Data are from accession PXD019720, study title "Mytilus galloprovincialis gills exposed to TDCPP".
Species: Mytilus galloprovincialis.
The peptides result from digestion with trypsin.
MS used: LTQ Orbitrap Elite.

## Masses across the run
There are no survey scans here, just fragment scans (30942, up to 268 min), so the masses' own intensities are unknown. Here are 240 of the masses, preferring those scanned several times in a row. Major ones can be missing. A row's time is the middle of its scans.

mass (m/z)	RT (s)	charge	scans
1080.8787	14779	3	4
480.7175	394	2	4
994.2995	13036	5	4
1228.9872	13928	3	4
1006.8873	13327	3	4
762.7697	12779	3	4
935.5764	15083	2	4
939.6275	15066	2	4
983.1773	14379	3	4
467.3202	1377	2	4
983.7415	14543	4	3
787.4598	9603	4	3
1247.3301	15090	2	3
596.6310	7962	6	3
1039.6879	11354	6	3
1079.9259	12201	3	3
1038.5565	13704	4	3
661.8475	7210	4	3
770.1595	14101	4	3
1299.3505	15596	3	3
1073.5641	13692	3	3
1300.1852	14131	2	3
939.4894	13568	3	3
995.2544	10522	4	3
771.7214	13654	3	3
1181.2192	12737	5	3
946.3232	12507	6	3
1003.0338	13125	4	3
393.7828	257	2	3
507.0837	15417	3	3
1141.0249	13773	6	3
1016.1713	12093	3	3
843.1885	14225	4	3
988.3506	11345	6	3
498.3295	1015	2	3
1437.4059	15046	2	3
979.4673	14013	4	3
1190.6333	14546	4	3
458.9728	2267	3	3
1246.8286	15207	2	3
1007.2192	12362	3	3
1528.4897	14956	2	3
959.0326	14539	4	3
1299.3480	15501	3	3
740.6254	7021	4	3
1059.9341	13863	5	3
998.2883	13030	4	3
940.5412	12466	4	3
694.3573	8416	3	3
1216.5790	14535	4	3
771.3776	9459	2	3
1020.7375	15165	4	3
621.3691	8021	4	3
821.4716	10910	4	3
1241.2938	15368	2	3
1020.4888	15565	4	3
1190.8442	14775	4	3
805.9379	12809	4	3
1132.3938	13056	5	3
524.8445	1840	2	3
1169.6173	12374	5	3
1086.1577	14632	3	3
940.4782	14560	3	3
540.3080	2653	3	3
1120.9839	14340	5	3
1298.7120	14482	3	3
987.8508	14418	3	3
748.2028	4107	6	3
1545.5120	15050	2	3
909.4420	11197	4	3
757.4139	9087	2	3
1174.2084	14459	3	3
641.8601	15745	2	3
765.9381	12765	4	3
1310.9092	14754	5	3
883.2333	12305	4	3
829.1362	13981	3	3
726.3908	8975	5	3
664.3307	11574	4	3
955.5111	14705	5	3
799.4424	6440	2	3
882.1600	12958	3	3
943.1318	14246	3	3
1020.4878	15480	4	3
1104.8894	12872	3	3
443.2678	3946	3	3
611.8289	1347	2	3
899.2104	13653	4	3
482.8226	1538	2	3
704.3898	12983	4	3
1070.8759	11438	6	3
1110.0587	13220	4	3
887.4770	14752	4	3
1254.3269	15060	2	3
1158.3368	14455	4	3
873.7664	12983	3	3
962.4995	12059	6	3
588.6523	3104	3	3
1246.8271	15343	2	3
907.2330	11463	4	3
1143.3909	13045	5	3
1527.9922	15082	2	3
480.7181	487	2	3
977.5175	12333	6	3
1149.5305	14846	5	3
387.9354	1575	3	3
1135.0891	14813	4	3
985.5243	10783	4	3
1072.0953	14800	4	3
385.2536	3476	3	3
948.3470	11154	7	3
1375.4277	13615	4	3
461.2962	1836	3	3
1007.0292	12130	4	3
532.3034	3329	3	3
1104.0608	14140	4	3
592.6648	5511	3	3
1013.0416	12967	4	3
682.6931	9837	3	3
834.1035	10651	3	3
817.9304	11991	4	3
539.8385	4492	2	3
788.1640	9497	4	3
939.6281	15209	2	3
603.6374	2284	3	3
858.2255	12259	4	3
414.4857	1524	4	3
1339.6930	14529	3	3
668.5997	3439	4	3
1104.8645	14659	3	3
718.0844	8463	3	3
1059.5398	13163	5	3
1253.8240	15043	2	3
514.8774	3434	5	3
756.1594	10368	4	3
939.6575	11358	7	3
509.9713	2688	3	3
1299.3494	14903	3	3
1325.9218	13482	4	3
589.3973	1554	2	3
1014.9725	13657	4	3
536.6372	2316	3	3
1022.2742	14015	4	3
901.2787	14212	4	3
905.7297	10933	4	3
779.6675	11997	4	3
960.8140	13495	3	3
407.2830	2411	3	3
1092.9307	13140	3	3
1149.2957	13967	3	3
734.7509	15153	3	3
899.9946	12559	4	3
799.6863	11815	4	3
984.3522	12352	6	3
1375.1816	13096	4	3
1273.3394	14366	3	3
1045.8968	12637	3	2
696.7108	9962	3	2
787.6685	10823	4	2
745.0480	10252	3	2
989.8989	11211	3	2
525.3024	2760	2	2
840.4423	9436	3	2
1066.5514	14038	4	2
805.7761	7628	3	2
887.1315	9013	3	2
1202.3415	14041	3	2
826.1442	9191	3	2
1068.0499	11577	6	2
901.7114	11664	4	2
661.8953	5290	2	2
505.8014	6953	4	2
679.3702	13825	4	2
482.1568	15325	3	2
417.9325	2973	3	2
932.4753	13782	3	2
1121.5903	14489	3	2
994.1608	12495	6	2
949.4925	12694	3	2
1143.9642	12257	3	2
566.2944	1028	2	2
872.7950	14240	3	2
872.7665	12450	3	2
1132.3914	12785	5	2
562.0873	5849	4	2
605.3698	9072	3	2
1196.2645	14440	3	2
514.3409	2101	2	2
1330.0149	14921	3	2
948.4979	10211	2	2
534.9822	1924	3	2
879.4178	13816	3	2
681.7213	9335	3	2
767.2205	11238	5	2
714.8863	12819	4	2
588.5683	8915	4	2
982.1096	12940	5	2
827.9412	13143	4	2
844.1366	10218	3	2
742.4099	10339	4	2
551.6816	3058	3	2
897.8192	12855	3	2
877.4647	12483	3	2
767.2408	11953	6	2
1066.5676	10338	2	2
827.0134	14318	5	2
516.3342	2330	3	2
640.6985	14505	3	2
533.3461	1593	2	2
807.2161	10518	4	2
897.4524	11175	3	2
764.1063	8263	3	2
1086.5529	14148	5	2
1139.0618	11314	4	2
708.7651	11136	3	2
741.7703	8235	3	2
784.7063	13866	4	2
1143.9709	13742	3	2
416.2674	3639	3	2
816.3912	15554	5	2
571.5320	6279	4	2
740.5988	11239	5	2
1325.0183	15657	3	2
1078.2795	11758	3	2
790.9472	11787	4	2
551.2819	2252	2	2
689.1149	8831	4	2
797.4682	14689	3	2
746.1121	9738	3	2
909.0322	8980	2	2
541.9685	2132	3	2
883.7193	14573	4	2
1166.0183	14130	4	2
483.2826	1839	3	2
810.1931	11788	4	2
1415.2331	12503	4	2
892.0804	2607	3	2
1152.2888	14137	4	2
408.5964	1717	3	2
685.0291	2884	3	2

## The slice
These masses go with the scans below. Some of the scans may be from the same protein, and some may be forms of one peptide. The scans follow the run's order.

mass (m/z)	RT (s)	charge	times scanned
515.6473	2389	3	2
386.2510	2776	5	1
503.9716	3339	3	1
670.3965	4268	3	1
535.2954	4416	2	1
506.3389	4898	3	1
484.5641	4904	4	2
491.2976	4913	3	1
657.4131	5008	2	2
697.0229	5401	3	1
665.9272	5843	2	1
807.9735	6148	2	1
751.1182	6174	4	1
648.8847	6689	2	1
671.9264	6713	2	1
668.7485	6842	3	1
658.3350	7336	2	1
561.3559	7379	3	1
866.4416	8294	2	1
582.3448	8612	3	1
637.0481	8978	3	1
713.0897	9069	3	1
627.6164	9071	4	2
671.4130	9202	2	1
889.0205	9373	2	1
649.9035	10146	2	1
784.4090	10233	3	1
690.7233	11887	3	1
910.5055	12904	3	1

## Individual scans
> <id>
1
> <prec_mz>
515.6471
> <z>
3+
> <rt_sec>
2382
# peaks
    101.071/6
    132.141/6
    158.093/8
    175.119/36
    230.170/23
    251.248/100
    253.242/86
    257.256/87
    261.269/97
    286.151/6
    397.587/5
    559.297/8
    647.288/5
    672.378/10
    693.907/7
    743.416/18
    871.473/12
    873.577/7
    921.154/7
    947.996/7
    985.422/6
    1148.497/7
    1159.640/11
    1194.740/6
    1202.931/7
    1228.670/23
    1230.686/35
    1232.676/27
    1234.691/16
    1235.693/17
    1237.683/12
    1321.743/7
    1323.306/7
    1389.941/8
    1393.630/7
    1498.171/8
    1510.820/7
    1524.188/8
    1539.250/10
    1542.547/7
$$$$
Proposed peptides:
1) [+229.1629]-SK[+229.1629]QAINAAQR, 0.90
Protein: Putative transcription factor (MGAL_10B005941, A0A8B6G567)
What each peak is: 101.071 [imm. Q], 158.093 [y1-NH3], 175.119 [y1], 230.170 [cleaved tag], 286.151 [y2-NH3], 559.297 [y5], 672.378 [y6], 743.416 [y7], 871.473 [y8]

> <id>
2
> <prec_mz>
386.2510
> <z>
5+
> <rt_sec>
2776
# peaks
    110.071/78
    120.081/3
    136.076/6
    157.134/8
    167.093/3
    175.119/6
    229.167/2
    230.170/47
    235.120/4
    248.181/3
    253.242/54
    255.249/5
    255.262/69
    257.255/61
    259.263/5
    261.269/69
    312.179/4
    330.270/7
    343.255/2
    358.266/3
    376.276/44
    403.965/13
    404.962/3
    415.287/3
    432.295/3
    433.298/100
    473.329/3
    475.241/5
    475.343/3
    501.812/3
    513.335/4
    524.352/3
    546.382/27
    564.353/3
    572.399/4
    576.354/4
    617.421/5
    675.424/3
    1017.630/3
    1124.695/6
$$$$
Proposed peptides:
1) [+229.1629]-GK[+229.1629]DK[+229.1629]GHALGK[+229.1629], 0.90
Protein: Putative transcription factor (MGAL_10B005941, A0A8B6G567)
What each peak is: 110.071 [imm. H], 230.170 [cleaved tag], 358.266 [y1-H2O], 376.276 [y1], 415.287 [y2-H2O], 433.298 [y2], 546.382 [y3], 617.421 [y4]

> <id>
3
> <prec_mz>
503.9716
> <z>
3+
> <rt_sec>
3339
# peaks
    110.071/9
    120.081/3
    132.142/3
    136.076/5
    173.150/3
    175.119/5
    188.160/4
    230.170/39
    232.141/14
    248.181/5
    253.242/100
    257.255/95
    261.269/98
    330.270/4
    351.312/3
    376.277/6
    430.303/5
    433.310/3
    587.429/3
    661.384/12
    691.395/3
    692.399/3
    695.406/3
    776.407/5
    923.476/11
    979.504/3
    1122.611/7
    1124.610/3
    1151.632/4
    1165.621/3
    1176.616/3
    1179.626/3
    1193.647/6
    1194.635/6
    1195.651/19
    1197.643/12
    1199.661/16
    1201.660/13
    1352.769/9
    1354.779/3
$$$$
Proposed peptides:
1) [+229.1629]-K[+229.1629]FDGGGNK[+229.1629], 0.90
Protein: Putative transcription factor (MGAL_10B005941, A0A8B6G567)
What each peak is: 120.081 [imm. F], 230.170 [cleaved tag], 376.277 [y1], 587.429 [b1], 661.384 [y5], 776.407 [y6], 923.476 [y7]

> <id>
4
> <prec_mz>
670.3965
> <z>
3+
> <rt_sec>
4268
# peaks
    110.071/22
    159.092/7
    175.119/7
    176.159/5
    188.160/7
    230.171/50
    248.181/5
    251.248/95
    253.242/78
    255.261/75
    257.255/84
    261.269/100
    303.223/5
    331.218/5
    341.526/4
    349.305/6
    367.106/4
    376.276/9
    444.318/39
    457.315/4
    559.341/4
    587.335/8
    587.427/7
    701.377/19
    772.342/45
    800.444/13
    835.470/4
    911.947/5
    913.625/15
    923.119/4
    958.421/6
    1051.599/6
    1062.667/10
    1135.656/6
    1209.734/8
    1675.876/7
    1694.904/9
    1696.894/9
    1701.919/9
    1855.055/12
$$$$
Proposed peptides:
1) [+229.1629]-TQQNVFNNTK[+229.1629]K[+229.1629], 0.90
Protein: Uncharacterized protein (MGAL_10B081404, A0A8B6EUJ0)
What each peak is: 230.171 [cleaved tag], 303.223 [a1], 331.218 [b1], 376.276 [y1], 559.341 [a3], 587.335 [b3], 701.377 [b4], 800.444 [b5], 1062.667 [y5], 1209.734 [y6]

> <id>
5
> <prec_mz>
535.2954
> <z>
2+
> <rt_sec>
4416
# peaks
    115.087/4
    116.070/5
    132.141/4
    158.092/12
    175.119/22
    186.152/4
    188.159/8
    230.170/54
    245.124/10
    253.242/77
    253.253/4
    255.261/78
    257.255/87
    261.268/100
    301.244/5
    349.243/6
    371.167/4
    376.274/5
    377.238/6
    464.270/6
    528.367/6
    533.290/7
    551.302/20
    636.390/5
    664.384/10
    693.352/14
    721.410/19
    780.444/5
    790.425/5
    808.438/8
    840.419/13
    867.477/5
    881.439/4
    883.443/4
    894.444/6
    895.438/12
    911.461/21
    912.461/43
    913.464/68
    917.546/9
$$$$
Proposed peptides:
1) [+229.1629]-FSSLGSSR, 0.99
Protein: Heterogeneous nuclear ribonucleoprotein G (MGAL_10B022968, A0A8B6DM48)
What each peak is: 158.092 [y1-NH3], 175.119 [y1], 230.170 [cleaved tag], 245.124 [y2-NH3], 349.243 [a1], 377.238 [b1], 464.270 [b2], 533.290 [b3-H2O], 551.302 [b3], 636.390 [a4], 664.384 [b4], 693.352 [y7], 721.410 [b5], 780.444 [a6], 790.425 [b6-H2O], 808.438 [b6]

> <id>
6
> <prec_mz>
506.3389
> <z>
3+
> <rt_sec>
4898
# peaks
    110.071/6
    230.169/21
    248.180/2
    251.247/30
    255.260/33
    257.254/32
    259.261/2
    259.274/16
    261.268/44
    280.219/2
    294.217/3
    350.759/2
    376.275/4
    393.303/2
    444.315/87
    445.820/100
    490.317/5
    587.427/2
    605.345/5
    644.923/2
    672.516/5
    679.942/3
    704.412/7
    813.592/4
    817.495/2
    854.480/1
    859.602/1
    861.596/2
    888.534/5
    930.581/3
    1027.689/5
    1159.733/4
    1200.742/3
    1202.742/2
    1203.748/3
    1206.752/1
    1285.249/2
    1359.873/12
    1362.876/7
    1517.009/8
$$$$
Proposed peptides:
1) [+229.1629]-K[+229.1629]LIVDNK[+229.1629], 0.80
2) [+229.1629]-K[+229.1629]LLVDNK[+229.1629], 0.05
Mass alone cannot separate the I and L versions.
Protein: G8 domain-containing protein (MGAL_10B015038, A0A8B6BGH7)
What each peak is (first sequence): 230.169 [cleaved tag], 294.217 [b1++], 350.759 [b2++], 376.275 [y1], 490.317 [y2], 587.427 [b1], 605.345 [y3], 672.516 [a2], 704.412 [y4], 813.592 [b3], 817.495 [y5], 930.581 [y6], 1027.689 [b5], 1517.009 [p]

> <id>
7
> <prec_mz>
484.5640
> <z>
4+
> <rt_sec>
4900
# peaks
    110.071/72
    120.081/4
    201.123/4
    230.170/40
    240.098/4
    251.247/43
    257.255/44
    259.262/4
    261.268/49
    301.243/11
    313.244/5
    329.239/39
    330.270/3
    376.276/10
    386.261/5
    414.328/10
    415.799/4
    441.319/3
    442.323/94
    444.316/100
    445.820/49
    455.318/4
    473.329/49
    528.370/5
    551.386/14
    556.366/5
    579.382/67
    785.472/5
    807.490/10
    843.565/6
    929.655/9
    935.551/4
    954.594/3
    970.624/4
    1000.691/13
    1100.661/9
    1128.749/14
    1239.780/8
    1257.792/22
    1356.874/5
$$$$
Proposed peptides:
1) [+229.1629]-VIHVEQAVK[+229.1629]PK[+229.1629], 0.99
Protein: Heterogeneous nuclear ribonucleoprotein G (MGAL_10B022968, A0A8B6DM48)
What each peak is: 110.071 [imm. H], 230.170 [cleaved tag], 301.243 [a1], 329.239 [b1], 376.276 [y1], 414.328 [a2], 415.799 [y3++], 442.323 [b2], 455.318 [y2-H2O], 473.329 [y2], 528.370 [internal-AVK[+229.1629]], 551.386 [a3], 556.366 [y6-NH3++], 579.382 [b3], 807.490 [b5], 929.655 [y4], 935.551 [b6], 1000.691 [y5], 1128.749 [y6], 1239.780 [y7-H2O], 1257.792 [y7], 1356.874 [y8]

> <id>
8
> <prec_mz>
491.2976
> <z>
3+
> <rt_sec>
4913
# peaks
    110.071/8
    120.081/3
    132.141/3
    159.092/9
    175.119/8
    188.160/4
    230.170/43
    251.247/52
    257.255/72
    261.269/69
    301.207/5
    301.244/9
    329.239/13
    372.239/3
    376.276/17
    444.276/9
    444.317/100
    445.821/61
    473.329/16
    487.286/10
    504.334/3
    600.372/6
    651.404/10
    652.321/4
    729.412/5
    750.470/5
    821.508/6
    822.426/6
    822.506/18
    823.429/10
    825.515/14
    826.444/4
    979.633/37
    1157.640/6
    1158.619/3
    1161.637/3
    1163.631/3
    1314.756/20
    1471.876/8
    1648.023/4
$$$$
Proposed peptides:
1) [+229.1629]-AWLENRPK[+229.1629], 0.90
Protein: Prostaglandin-H2 D-isomerase / glutathione transferase (MGAL_10B031995, A0A8B6BZQ5)
What each peak is: 159.092 [imm. W], 230.170 [cleaved tag], 301.207 [b1], 372.239 [y4++], 376.276 [y1], 473.329 [y2], 487.286 [b2], 600.372 [b3], 729.412 [b4], 1471.876 [p]

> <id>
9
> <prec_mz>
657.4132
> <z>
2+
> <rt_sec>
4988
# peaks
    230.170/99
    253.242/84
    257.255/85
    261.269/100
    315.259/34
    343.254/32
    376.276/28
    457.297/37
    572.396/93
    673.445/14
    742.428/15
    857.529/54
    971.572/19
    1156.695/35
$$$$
Proposed peptides:
1) [+229.1629]-INPSTPVK[+229.1629], 0.99
Protein: Ras-related protein Rab-1A (MGAL_10B072540, A0A8B6HND2)
What each peak is: 230.170 [cleaved tag], 315.259 [a1], 343.254 [b1], 376.276 [y1], 457.297 [b2], 572.396 [y3], 673.445 [y4], 742.428 [b5], 857.529 [y6], 971.572 [y7]

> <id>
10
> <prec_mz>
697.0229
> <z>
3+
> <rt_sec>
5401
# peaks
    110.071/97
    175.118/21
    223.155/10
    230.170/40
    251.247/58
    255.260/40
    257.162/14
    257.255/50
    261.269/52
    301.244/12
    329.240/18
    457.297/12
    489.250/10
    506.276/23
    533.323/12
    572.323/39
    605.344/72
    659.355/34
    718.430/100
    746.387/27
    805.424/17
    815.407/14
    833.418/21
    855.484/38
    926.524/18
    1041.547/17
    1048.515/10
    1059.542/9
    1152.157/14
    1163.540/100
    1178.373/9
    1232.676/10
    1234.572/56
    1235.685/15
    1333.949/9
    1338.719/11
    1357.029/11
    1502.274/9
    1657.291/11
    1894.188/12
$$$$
Proposed peptides:
1) [+229.1629]-VQDSSSTNDAHLVTMVR, 0.99
Protein: G8 domain-containing protein (MGAL_10B015038, A0A8B6BGH7)
What each peak is: 110.071 [imm. H], 175.118 [y1], 230.170 [cleaved tag], 257.162 [y2-NH3], 301.244 [a1], 329.240 [b1], 457.297 [b2], 489.250 [y4-NH3], 506.276 [y4], 572.323 [b3], 605.344 [y5], 659.355 [b4], 718.430 [y6], 746.387 [b5], 805.424 [a6], 815.407 [b6-H2O], 833.418 [b6], 855.484 [y7], 926.524 [y8], 1041.547 [y9], 1048.515 [b8], 1163.540 [b9], 1234.572 [b10]

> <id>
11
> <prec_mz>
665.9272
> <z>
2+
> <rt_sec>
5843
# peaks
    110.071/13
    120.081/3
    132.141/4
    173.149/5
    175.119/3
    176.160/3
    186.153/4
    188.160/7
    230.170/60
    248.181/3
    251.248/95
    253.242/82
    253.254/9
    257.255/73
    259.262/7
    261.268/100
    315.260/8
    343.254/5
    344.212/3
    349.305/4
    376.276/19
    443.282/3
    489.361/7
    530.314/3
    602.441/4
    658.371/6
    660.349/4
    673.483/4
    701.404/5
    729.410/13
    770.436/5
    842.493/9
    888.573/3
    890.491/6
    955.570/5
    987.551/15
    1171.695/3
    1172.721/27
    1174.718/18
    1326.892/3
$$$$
Proposed peptides:
1) [+229.1629]-GGVSQAILK[+229.1629], 0.90
Protein: Poly [ADP-ribose] polymerase (MGAL_10B025115, A0A8B6C673)
What each peak is: 230.170 [cleaved tag], 344.212 [b2], 376.276 [y1], 443.282 [b3], 489.361 [y2], 530.314 [b4], 602.441 [y3], 658.371 [b5], 673.483 [y4], 729.410 [b6], 842.493 [b7], 888.573 [y6], 955.570 [b8]

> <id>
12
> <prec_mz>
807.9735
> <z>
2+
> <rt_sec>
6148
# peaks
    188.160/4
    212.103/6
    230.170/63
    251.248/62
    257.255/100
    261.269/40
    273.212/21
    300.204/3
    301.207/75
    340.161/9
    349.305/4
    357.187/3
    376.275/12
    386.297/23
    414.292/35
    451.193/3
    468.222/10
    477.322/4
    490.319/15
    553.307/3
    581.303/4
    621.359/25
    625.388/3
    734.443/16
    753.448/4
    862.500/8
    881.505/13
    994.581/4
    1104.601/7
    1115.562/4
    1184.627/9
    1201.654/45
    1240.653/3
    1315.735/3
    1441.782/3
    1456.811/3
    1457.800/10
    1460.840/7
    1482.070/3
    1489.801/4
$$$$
Proposed peptides:
1) [+229.1629]-AIPNQQIMNK[+229.1629], 0.99
Protein: Putative transcription factor (MGAL_10B005941, A0A8B6G567)
What each peak is: 212.103 [internal-PN], 230.170 [cleaved tag], 273.212 [a1], 301.207 [b1], 340.161 [internal-PNQ], 376.275 [y1], 386.297 [a2], 414.292 [b2], 468.222 [internal-PNQQ], 490.319 [y2], 581.303 [internal-PNQQI], 621.359 [y3], 625.388 [b4], 734.443 [y4], 753.448 [b5], 862.500 [y5], 881.505 [b6], 994.581 [b7], 1104.601 [y7], 1184.627 [y8-NH3], 1201.654 [y8]

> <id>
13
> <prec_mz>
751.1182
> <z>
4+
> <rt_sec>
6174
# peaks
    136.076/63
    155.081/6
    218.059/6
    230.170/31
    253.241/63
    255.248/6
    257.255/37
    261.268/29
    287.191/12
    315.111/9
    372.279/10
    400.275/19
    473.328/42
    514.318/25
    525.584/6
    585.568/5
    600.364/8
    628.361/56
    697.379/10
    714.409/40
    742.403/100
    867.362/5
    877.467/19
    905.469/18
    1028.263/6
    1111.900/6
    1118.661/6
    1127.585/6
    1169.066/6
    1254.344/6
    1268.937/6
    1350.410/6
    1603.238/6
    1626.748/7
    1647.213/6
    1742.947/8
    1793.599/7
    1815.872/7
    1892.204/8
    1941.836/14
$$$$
Proposed peptides:
1) [+229.1629]-GINNNYPGC[+57.0215]GTC[+57.0215]WC[+57.0215]C[+57.0215]QK[+229.1629]PK[+229.1629], 0.90
Protein: Uncharacterized protein (MGAL_10B052221, A0A8B6EBH7)
What each peak is: 136.076 [imm. Y], 155.081 [internal-PG], 218.059 [internal-GC[+57.0215]], 230.170 [cleaved tag], 287.191 [b1], 315.111 [internal-PGC[+57.0215]], 372.279 [a2], 400.275 [b2], 473.328 [y2], 514.318 [b3], 600.364 [a4], 628.361 [b4], 714.409 [a5], 742.403 [b5], 877.467 [a6], 905.469 [b6]

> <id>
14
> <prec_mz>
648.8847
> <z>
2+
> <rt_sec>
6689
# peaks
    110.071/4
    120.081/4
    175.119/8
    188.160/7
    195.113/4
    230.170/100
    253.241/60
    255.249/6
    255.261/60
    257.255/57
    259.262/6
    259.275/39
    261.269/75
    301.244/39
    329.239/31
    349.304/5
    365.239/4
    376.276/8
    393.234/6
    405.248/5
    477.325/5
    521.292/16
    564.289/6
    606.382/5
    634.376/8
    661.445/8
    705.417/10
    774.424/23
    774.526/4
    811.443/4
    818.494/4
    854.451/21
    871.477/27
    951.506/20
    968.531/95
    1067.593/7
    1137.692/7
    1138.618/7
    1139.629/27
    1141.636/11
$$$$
Proposed peptides:
1) [+229.1629]-VPPPINQFR, 0.99
Protein: 60S ribosomal protein L7a (MGAL_10B087486, A0A8B6FKT0)
What each peak is: 120.081 [imm. F], 175.119 [y1], 230.170 [cleaved tag], 301.244 [a1], 329.239 [b1], 405.248 [internal-PPPI], 564.289 [y4], 774.424 [y6], 854.451 [y7-NH3], 871.477 [y7], 951.506 [y8-NH3], 968.531 [y8]

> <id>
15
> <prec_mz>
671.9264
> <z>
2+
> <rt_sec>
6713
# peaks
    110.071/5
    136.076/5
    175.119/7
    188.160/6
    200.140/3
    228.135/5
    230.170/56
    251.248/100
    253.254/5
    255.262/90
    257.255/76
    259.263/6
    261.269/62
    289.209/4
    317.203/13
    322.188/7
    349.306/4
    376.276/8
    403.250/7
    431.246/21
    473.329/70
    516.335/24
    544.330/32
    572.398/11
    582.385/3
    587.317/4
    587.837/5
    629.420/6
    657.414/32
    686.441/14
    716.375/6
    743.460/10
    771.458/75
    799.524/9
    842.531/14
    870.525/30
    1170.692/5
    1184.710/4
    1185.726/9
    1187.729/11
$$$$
Proposed peptides:
1) [+229.1629]-SNLLNVPK[+229.1629], 0.99
Protein: Uncharacterized protein (MGAL_10B014318, A0A8B6E2C5)
What each peak is: 200.140 [internal-NL-CO], 228.135 [internal-NL], 230.170 [cleaved tag], 289.209 [a1], 317.203 [b1], 376.276 [y1], 403.250 [a2], 431.246 [b2], 473.329 [y2], 516.335 [a3], 544.330 [b3], 572.398 [y3], 629.420 [a4], 657.414 [b4], 686.441 [y4], 743.460 [a5], 771.458 [b5], 799.524 [y5], 842.531 [a6], 870.525 [b6]

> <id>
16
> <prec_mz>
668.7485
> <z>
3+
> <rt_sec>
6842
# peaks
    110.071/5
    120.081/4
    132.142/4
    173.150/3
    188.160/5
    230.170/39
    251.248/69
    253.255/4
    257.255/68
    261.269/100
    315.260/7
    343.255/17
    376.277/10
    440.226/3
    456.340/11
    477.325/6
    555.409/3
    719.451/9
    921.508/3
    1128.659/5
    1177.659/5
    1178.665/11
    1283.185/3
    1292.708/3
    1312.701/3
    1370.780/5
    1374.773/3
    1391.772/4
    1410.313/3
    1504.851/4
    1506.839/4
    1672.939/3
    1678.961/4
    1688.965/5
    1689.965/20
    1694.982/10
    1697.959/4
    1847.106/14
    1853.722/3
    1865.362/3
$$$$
Proposed peptides:
1) [+229.1629]-LLVGNK[+229.1629]SDLETK[+229.1629], 0.90
Protein: Ras-related protein Rab-1A (MGAL_10B072540, A0A8B6HND2)
What each peak is: 230.170 [cleaved tag], 315.260 [a1], 343.255 [b1], 376.277 [y1], 456.340 [b2], 477.325 [y2], 555.409 [b3], 719.451 [y4], 921.508 [y6]

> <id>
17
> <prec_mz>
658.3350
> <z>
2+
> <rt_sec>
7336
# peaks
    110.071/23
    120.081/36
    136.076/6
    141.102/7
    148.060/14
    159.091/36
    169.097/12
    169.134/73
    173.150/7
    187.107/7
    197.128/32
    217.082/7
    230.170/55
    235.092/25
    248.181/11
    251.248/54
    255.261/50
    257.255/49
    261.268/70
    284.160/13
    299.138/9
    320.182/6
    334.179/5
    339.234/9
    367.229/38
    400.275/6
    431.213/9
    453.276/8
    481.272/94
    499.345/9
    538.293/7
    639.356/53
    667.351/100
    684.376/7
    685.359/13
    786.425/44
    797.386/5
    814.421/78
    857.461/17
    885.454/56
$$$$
Proposed peptides:
1) [+229.1629]-HNWFAPVSE, 0.99
Protein: Uncharacterized protein (MGAL_10B001469, A0A8B6CUP8)
What each peak is: 110.071 [imm. H], 120.081 [imm. F], 141.102 [internal-AP-CO], 148.060 [y1], 159.091 [imm. W], 169.097 [internal-AP], 169.134 [internal-PV-CO], 187.107 [internal-VS], 197.128 [internal-PV], 217.082 [y2-H2O], 230.170 [cleaved tag], 235.092 [y2], 284.160 [internal-PVS], 339.234 [a1], 367.229 [b1], 431.213 [y4], 453.276 [a2], 481.272 [b2], 639.356 [a3], 667.351 [b3], 786.425 [a4], 797.386 [b4-NH3], 814.421 [b4], 857.461 [a5], 885.454 [b5]

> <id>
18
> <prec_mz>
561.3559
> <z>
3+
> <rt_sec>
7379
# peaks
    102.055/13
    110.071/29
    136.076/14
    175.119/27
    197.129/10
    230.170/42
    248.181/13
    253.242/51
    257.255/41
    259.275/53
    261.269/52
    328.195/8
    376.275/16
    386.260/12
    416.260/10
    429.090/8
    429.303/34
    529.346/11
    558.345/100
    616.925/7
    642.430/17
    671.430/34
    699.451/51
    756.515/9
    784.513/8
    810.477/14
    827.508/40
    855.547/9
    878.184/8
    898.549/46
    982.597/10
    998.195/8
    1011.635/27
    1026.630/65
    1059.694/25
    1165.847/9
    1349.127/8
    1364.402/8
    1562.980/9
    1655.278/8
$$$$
Proposed peptides:
1) AK[+229.1629]ELLAQGLLLQR, 0.99
Protein: Eukaryotic translation initiation factor 3 subunit C (MGAL_10B020145, A0A8B6D4L3)
What each peak is: 102.055 [imm. E], 175.119 [y1], 230.170 [cleaved tag], 416.260 [y3], 429.303 [b2], 529.346 [y4], 558.345 [b3], 642.430 [y5], 671.430 [b4], 699.451 [y6], 756.515 [a5], 784.513 [b5], 810.477 [y7-NH3], 827.508 [y7], 855.547 [b6], 898.549 [y8], 1011.635 [y9]

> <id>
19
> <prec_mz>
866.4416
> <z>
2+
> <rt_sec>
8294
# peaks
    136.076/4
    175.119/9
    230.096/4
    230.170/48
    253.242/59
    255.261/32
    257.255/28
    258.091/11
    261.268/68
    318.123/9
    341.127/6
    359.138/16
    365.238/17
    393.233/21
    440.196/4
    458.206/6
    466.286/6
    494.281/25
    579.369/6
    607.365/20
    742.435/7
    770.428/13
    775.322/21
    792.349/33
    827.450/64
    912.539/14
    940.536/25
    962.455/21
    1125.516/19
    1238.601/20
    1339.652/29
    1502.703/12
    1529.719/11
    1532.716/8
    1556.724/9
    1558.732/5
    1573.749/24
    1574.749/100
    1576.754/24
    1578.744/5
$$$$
Proposed peptides:
1) [+229.1629]-YTLYGIPC[+57.0215]TVC[+57.0215]R, 0.99
Protein: Short-chain collagen C4-like (MGAL_10B064882, A0A8B6DAM8)
What each peak is: 136.076 [imm. Y], 175.119 [y1], 230.096 [internal-PC[+57.0215]-CO], 230.170 [cleaved tag], 258.091 [internal-PC[+57.0215]], 318.123 [y2-NH3], 341.127 [internal-PC[+57.0215]T-H2O], 359.138 [internal-PC[+57.0215]T], 365.238 [a1], 393.233 [b1], 458.206 [internal-PC[+57.0215]TV], 466.286 [a2], 494.281 [b2], 579.369 [a3], 607.365 [b3], 742.435 [a4], 770.428 [b4], 775.322 [y6-NH3], 792.349 [y6], 827.450 [b5], 912.539 [a6], 940.536 [b6], 962.455 [y8], 1125.516 [y9], 1238.601 [y10], 1339.652 [y11]

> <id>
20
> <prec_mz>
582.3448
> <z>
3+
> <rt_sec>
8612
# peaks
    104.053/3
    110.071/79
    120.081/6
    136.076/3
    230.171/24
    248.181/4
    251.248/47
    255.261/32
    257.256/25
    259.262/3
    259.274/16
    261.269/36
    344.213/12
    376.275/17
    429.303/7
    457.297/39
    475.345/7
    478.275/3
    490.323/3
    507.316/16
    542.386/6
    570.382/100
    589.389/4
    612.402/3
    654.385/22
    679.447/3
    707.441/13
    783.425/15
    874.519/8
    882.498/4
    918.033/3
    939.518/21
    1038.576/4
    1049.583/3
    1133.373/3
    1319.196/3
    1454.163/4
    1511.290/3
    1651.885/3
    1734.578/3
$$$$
Proposed peptides:
1) [+229.1629]-NLLHVGVEFMK[+229.1629], 0.99
Protein: G8 domain-containing protein (MGAL_10B015038, A0A8B6BGH7)
What each peak is: 104.053 [imm. M], 110.071 [imm. H], 120.081 [imm. F], 230.171 [cleaved tag], 344.213 [b1], 376.275 [y1], 429.303 [a2], 457.297 [b2], 507.316 [y2], 542.386 [a3], 570.382 [b3], 654.385 [y3], 679.447 [a4], 707.441 [b4], 783.425 [y4], 882.498 [y5], 939.518 [y6], 1038.576 [y7]

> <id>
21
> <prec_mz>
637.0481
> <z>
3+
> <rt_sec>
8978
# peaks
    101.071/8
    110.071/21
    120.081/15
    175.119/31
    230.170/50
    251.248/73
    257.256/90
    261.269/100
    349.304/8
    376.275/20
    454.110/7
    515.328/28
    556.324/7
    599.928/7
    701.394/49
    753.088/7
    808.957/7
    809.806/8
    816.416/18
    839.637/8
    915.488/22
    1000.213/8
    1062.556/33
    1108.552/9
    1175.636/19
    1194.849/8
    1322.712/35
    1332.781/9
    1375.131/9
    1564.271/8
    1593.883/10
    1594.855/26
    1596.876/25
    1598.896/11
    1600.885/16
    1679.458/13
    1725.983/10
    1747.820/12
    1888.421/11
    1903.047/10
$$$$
Proposed peptides:
1) [+229.1629]-K[+229.1629]FIFVDADQIVR, 0.99
Protein: UDP-glucose:glycoprotein glucosyltransferase (MGAL_10B055210, A0A8B6CDP2)
What each peak is: 101.071 [imm. Q], 120.081 [imm. F], 175.119 [y1], 230.170 [cleaved tag], 515.328 [y4], 701.394 [y6], 816.416 [y7], 915.488 [y8], 1062.556 [y9], 1175.636 [y10], 1322.712 [y11]

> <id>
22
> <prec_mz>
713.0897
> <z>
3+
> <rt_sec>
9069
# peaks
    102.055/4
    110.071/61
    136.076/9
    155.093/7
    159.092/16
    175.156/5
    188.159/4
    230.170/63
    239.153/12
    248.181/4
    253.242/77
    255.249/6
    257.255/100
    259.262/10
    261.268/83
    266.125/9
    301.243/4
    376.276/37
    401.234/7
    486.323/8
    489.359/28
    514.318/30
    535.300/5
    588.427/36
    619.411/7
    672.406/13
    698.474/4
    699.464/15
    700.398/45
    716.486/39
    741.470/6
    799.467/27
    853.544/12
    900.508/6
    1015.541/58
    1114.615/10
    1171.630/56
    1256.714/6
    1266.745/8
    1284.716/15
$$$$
Proposed peptides:
1) [+229.1629]-GNLWVTDVGLHQVIK[+229.1629], 0.99
Protein: peptidylamidoglycolate lyase (MGAL_10B073351, A0A8B6CPQ9)
What each peak is: 110.071 [imm. H], 159.092 [imm. W], 230.170 [cleaved tag], 266.125 [internal-HQ], 376.276 [y1], 401.234 [b2], 486.323 [a3], 489.359 [y2], 514.318 [b3], 588.427 [y3], 672.406 [a4], 698.474 [y4-H2O], 699.464 [y4-NH3], 700.398 [b4], 716.486 [y4], 799.467 [b5], 853.544 [y5], 900.508 [b6], 1015.541 [b7], 1114.615 [b8], 1171.630 [b9], 1256.714 [a10], 1284.716 [b10]

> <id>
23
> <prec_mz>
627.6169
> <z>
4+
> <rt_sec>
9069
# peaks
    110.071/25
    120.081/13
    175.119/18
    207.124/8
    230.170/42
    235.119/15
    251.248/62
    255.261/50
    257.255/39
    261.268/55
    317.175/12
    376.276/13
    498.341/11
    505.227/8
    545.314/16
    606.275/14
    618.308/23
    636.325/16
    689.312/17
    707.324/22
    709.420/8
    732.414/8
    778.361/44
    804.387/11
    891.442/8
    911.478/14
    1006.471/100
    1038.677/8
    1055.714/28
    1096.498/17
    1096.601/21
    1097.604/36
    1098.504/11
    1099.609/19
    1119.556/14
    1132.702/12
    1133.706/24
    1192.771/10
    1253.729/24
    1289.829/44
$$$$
Proposed peptides:
1) [+229.1629]-DC[+57.0215]TTALDLVPHSIK[+229.1629]PLLR, 0.99
Protein: Sperm-associated antigen 1 (MGAL_10B075671, A0A8B6DFC3)
What each peak is: 110.071 [imm. H], 175.119 [y1], 230.170 [cleaved tag], 498.341 [y4], 505.227 [b2], 606.275 [b3], 689.312 [b4-H2O], 707.324 [b4], 778.361 [b5], 891.442 [b6], 1006.471 [b7], 1055.714 [y7], 1119.556 [b8], 1192.771 [y8], 1289.829 [y9]

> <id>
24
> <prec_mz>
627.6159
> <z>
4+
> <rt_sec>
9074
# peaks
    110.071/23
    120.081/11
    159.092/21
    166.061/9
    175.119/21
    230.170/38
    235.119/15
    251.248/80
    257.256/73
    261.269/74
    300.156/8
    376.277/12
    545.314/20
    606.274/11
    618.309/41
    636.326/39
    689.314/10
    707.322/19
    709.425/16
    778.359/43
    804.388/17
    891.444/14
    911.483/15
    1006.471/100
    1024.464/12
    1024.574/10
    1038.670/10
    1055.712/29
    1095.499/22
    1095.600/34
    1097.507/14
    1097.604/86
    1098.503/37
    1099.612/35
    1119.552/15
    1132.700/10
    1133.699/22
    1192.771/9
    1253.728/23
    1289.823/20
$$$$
The same precursor as scan 23 and at about the same time. Shared peaks include that scan's b5, b6, b7, b8, y1, y7, y8 and y9.
Proposed peptides:
1) [+229.1629]-DC[+57.0215]TTALDLVPHSIK[+229.1629]PLLR, 0.99
Protein: Sperm-associated antigen 1 (MGAL_10B075671, A0A8B6DFC3)
What each peak is: 110.071 [imm. H], 175.119 [y1], 230.170 [cleaved tag], 300.156 [internal-ALD], 606.274 [b3], 689.314 [b4-H2O], 707.322 [b4], 778.359 [b5], 891.444 [b6], 1006.471 [b7], 1055.712 [y7], 1119.552 [b8], 1192.771 [y8], 1289.823 [y9]

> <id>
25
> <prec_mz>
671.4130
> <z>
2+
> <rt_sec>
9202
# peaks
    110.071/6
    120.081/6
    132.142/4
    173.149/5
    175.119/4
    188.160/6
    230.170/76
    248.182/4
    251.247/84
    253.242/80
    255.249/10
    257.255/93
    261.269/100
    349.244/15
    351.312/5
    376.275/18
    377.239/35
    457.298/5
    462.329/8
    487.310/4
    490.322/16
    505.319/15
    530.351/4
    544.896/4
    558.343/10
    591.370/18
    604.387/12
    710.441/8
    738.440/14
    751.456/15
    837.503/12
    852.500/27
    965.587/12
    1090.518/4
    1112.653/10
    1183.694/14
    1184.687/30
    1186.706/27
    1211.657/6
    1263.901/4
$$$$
Proposed peptides:
1) [+229.1629]-FITFVEK[+229.1629], 0.99
Protein: Prostaglandin-H2 D-isomerase / glutathione transferase (MGAL_10B031995, A0A8B6BZQ5)
What each peak is: 120.081 [imm. F], 230.170 [cleaved tag], 349.244 [a1], 376.275 [y1], 377.239 [b1], 462.329 [a2], 487.310 [y2-H2O], 490.322 [b2], 505.319 [y2], 591.370 [b3], 604.387 [y3], 710.441 [a4], 738.440 [b4], 751.456 [y4], 837.503 [b5], 852.500 [y5], 965.587 [y6]

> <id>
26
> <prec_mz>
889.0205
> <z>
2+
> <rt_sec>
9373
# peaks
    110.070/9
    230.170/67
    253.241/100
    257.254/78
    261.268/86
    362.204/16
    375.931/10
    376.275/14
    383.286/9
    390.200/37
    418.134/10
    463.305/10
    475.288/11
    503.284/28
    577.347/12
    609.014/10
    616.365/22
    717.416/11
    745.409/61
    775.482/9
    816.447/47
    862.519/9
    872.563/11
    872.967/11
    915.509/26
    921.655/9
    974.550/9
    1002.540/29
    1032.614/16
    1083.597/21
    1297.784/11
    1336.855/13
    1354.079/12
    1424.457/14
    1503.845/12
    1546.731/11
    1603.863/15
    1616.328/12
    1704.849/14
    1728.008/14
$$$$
Proposed peptides:
1) [+229.1629]-C[+57.0215]LLEAVSVVNSK[+229.1629], 0.99
Protein: Dynactin 2 (MGAL_10B003874, A0A8B6GFK9)
What each peak is: 230.170 [cleaved tag], 362.204 [a1], 376.275 [y1], 390.200 [b1], 463.305 [y2], 475.288 [a2], 503.284 [b2], 577.347 [y3], 616.365 [b3], 717.416 [a4], 745.409 [b4], 775.482 [y5], 816.447 [b5], 862.519 [y6], 915.509 [b6], 974.550 [a7], 1002.540 [b7], 1032.614 [y8], 1083.597 [b8-H2O]

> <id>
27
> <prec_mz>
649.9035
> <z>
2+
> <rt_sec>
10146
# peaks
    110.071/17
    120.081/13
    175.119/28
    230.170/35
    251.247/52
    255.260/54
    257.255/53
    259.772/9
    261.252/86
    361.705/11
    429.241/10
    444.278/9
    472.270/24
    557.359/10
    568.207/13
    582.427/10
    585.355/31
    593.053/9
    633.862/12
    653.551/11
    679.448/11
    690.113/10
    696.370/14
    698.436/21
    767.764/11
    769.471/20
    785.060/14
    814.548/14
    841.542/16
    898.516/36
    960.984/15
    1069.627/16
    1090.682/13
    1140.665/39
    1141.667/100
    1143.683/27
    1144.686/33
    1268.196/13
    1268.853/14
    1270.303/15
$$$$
Proposed peptides:
1) [+229.1629]-GNAILAELLR, 0.99
Protein: WASH complex subunit strumpellin (MGAL_10B088234, A0A8B6HKS7)
What each peak is: 175.119 [y1], 230.170 [cleaved tag], 444.278 [a3], 472.270 [b3], 557.359 [a4], 585.355 [b4], 698.436 [b5], 769.471 [b6], 898.516 [b7]

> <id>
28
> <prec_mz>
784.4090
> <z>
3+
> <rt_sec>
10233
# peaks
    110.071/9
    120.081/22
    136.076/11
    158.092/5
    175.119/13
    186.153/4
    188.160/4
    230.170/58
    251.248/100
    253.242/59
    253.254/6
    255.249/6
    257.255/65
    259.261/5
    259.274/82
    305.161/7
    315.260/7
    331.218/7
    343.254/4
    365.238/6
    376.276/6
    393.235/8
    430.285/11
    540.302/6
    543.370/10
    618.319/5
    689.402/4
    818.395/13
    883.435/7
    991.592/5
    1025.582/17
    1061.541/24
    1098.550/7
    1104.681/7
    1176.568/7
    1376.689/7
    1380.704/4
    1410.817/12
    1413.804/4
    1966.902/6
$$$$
Proposed peptides:
1) [+229.1629]-YFYDK[+229.1629]DTGYFATVFR, 0.90
Protein: G8 domain-containing protein (MGAL_10B015038, A0A8B6BGH7)
What each peak is: 120.081 [imm. F], 136.076 [imm. Y], 158.092 [y1-NH3], 175.119 [y1], 230.170 [cleaved tag], 305.161 [y2-NH3], 365.238 [a1], 393.235 [b1], 540.302 [b2], 818.395 [b4], 1061.541 [y9], 1176.568 [y10]

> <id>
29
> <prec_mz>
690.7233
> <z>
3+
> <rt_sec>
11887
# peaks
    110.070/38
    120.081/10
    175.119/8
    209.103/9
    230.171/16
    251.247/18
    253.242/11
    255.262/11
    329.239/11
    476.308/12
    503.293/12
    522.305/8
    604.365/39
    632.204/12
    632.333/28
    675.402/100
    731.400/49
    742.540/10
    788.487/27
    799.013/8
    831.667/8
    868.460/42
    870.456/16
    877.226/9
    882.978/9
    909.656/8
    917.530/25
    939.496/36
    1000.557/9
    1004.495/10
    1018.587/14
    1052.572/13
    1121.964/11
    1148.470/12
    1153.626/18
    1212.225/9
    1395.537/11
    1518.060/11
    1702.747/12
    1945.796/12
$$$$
Proposed peptides:
1) [+229.1629]-VFQAIETLAHVESQLR, 0.99
Protein: G8 domain-containing protein (MGAL_10B015038, A0A8B6BGH7)
What each peak is: 110.070 [imm. H], 120.081 [imm. F], 175.119 [y1], 209.103 [internal-AH], 230.171 [cleaved tag], 329.239 [b1], 476.308 [b2], 503.293 [y4], 604.365 [b3], 632.333 [y5], 675.402 [b4], 731.400 [y6], 788.487 [b5], 868.460 [y7], 882.978 [b14-H2O++], 917.530 [b6], 939.496 [y8], 1000.557 [b7-H2O], 1018.587 [b7], 1052.572 [y9], 1153.626 [y10]

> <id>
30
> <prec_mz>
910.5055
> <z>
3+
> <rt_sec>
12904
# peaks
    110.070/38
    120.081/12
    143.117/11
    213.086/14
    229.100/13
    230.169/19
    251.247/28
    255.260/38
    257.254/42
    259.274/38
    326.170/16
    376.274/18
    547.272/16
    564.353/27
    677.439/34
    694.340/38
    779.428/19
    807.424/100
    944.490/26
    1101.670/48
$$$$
Proposed peptides:
1) [+229.1629]-GMEFLHTLEPMIPDLVITSK[+229.1629], 0.90
Protein: Integrin-linked kinase (MGAL_10B056091, A0A8B6DHU9)
What each peak is: 110.070 [imm. H], 120.081 [imm. F], 213.086 [internal-PD], 229.100 [internal-PM], 230.169 [cleaved tag], 326.170 [internal-IPD], 376.274 [y1], 547.272 [b3], 564.353 [y3], 677.439 [y4], 694.340 [b4], 779.428 [a5], 807.424 [b5], 944.490 [b6], 1101.670 [y8]

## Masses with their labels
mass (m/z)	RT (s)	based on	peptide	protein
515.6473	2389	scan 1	[+229.1629]-SK[+229.1629]QAINAAQR	Putative transcription factor (A0A8B6G567)
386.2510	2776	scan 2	[+229.1629]-GK[+229.1629]DK[+229.1629]GHALGK[+229.1629]	Putative transcription factor (A0A8B6G567)
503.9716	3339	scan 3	[+229.1629]-K[+229.1629]FDGGGNK[+229.1629]	Putative transcription factor (A0A8B6G567)
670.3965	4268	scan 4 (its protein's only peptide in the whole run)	[+229.1629]-TQQNVFNNTK[+229.1629]K[+229.1629]	Uncharacterized protein (A0A8B6EUJ0) (rests on one peptide)
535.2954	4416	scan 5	[+229.1629]-FSSLGSSR	Heterogeneous nuclear ribonucleoprotein G (A0A8B6DM48)
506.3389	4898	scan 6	[+229.1629]-K[+229.1629]LIVDNK[+229.1629] (I or L uncertain)	G8 domain-containing protein (A0A8B6BGH7)
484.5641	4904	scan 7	[+229.1629]-VIHVEQAVK[+229.1629]PK[+229.1629]	Heterogeneous nuclear ribonucleoprotein G (A0A8B6DM48)
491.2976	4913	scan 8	[+229.1629]-AWLENRPK[+229.1629]	Prostaglandin-H2 D-isomerase / glutathione transferase (A0A8B6BZQ5)
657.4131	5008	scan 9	[+229.1629]-INPSTPVK[+229.1629]	Ras-related protein Rab-1A (A0A8B6HND2)
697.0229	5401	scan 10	[+229.1629]-VQDSSSTNDAHLVTMVR	G8 domain-containing protein (A0A8B6BGH7)
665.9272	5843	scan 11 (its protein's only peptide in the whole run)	[+229.1629]-GGVSQAILK[+229.1629]	Poly [ADP-ribose] polymerase (A0A8B6C673) (rests on one peptide)
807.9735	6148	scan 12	[+229.1629]-AIPNQQIMNK[+229.1629]	Putative transcription factor (A0A8B6G567)
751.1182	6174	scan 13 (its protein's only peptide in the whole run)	[+229.1629]-GINNNYPGC[+57.0215]GTC[+57.0215]WC[+57.0215]C[+57.0215]QK[+229.1629]PK[+229.1629]	Uncharacterized protein (A0A8B6EBH7) (rests on one peptide)
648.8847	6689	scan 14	[+229.1629]-VPPPINQFR	60S ribosomal protein L7a (A0A8B6FKT0)
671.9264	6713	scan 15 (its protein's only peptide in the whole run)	[+229.1629]-SNLLNVPK[+229.1629]	Uncharacterized protein (A0A8B6E2C5) (rests on one peptide)
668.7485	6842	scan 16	[+229.1629]-LLVGNK[+229.1629]SDLETK[+229.1629]	Ras-related protein Rab-1A (A0A8B6HND2)
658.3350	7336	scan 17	[+229.1629]-HNWFAPVSE	Uncharacterized protein (A0A8B6CUP8)
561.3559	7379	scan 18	AK[+229.1629]ELLAQGLLLQR	Eukaryotic translation initiation factor 3 subunit C (A0A8B6D4L3)
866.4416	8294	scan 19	[+229.1629]-YTLYGIPC[+57.0215]TVC[+57.0215]R	Short-chain collagen C4-like (A0A8B6DAM8)
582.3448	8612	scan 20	[+229.1629]-NLLHVGVEFMK[+229.1629]	G8 domain-containing protein (A0A8B6BGH7)
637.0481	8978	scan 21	[+229.1629]-K[+229.1629]FIFVDADQIVR	UDP-glucose:glycoprotein glucosyltransferase (A0A8B6CDP2)
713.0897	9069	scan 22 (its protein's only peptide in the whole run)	[+229.1629]-GNLWVTDVGLHQVIK[+229.1629]	peptidylamidoglycolate lyase (A0A8B6CPQ9) (rests on one peptide)
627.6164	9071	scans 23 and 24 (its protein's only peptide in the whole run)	[+229.1629]-DC[+57.0215]TTALDLVPHSIK[+229.1629]PLLR	Sperm-associated antigen 1 (A0A8B6DFC3) (rests on one peptide)
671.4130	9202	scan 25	[+229.1629]-FITFVEK[+229.1629]	Prostaglandin-H2 D-isomerase / glutathione transferase (A0A8B6BZQ5)
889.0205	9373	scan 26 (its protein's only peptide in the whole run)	[+229.1629]-C[+57.0215]LLEAVSVVNSK[+229.1629]	Dynactin 2 (A0A8B6GFK9) (rests on one peptide)
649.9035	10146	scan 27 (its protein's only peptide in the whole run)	[+229.1629]-GNAILAELLR	WASH complex subunit strumpellin (A0A8B6HKS7) (rests on one peptide)
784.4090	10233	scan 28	[+229.1629]-YFYDK[+229.1629]DTGYFATVFR	G8 domain-containing protein (A0A8B6BGH7)
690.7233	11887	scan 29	[+229.1629]-VFQAIETLAHVESQLR	G8 domain-containing protein (A0A8B6BGH7)
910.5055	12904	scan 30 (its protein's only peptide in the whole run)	[+229.1629]-GMEFLHTLEPMIPDLVITSK[+229.1629]	Integrin-linked kinase (A0A8B6DHU9) (rests on one peptide)

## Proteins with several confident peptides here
- Scans 1, 2, 3 and 12: 4 peptides of Putative transcription factor (MGAL_10B005941, A0A8B6G567). These scans cover residues 24-33, 43-50, 114-123 and 134-143 of its 144 residues.
- Scans 5 and 7: 2 peptides of Heterogeneous nuclear ribonucleoprotein G (MGAL_10B022968, A0A8B6DM48). These scans cover residues 170-180 and 515-522 of its 592 residues.
- Scans 6, 10, 20, 28 and 29: 5 peptides of G8 domain-containing protein (MGAL_10B015038, A0A8B6BGH7). These scans cover residues 224-230, 237-252, 734-744, 873-889 and 988-1002 of its 1107 residues.
- Scans 8 and 25: 2 peptides of Prostaglandin-H2 D-isomerase / glutathione transferase (MGAL_10B031995, A0A8B6BZQ5). These scans cover residues 251-257 and 316-323 of its 326 residues.
- Scans 9 and 16: 2 peptides of Ras-related protein Rab-1A (MGAL_10B072540, A0A8B6HND2). These scans cover residues 110-121 and 181-188 of its 195 residues.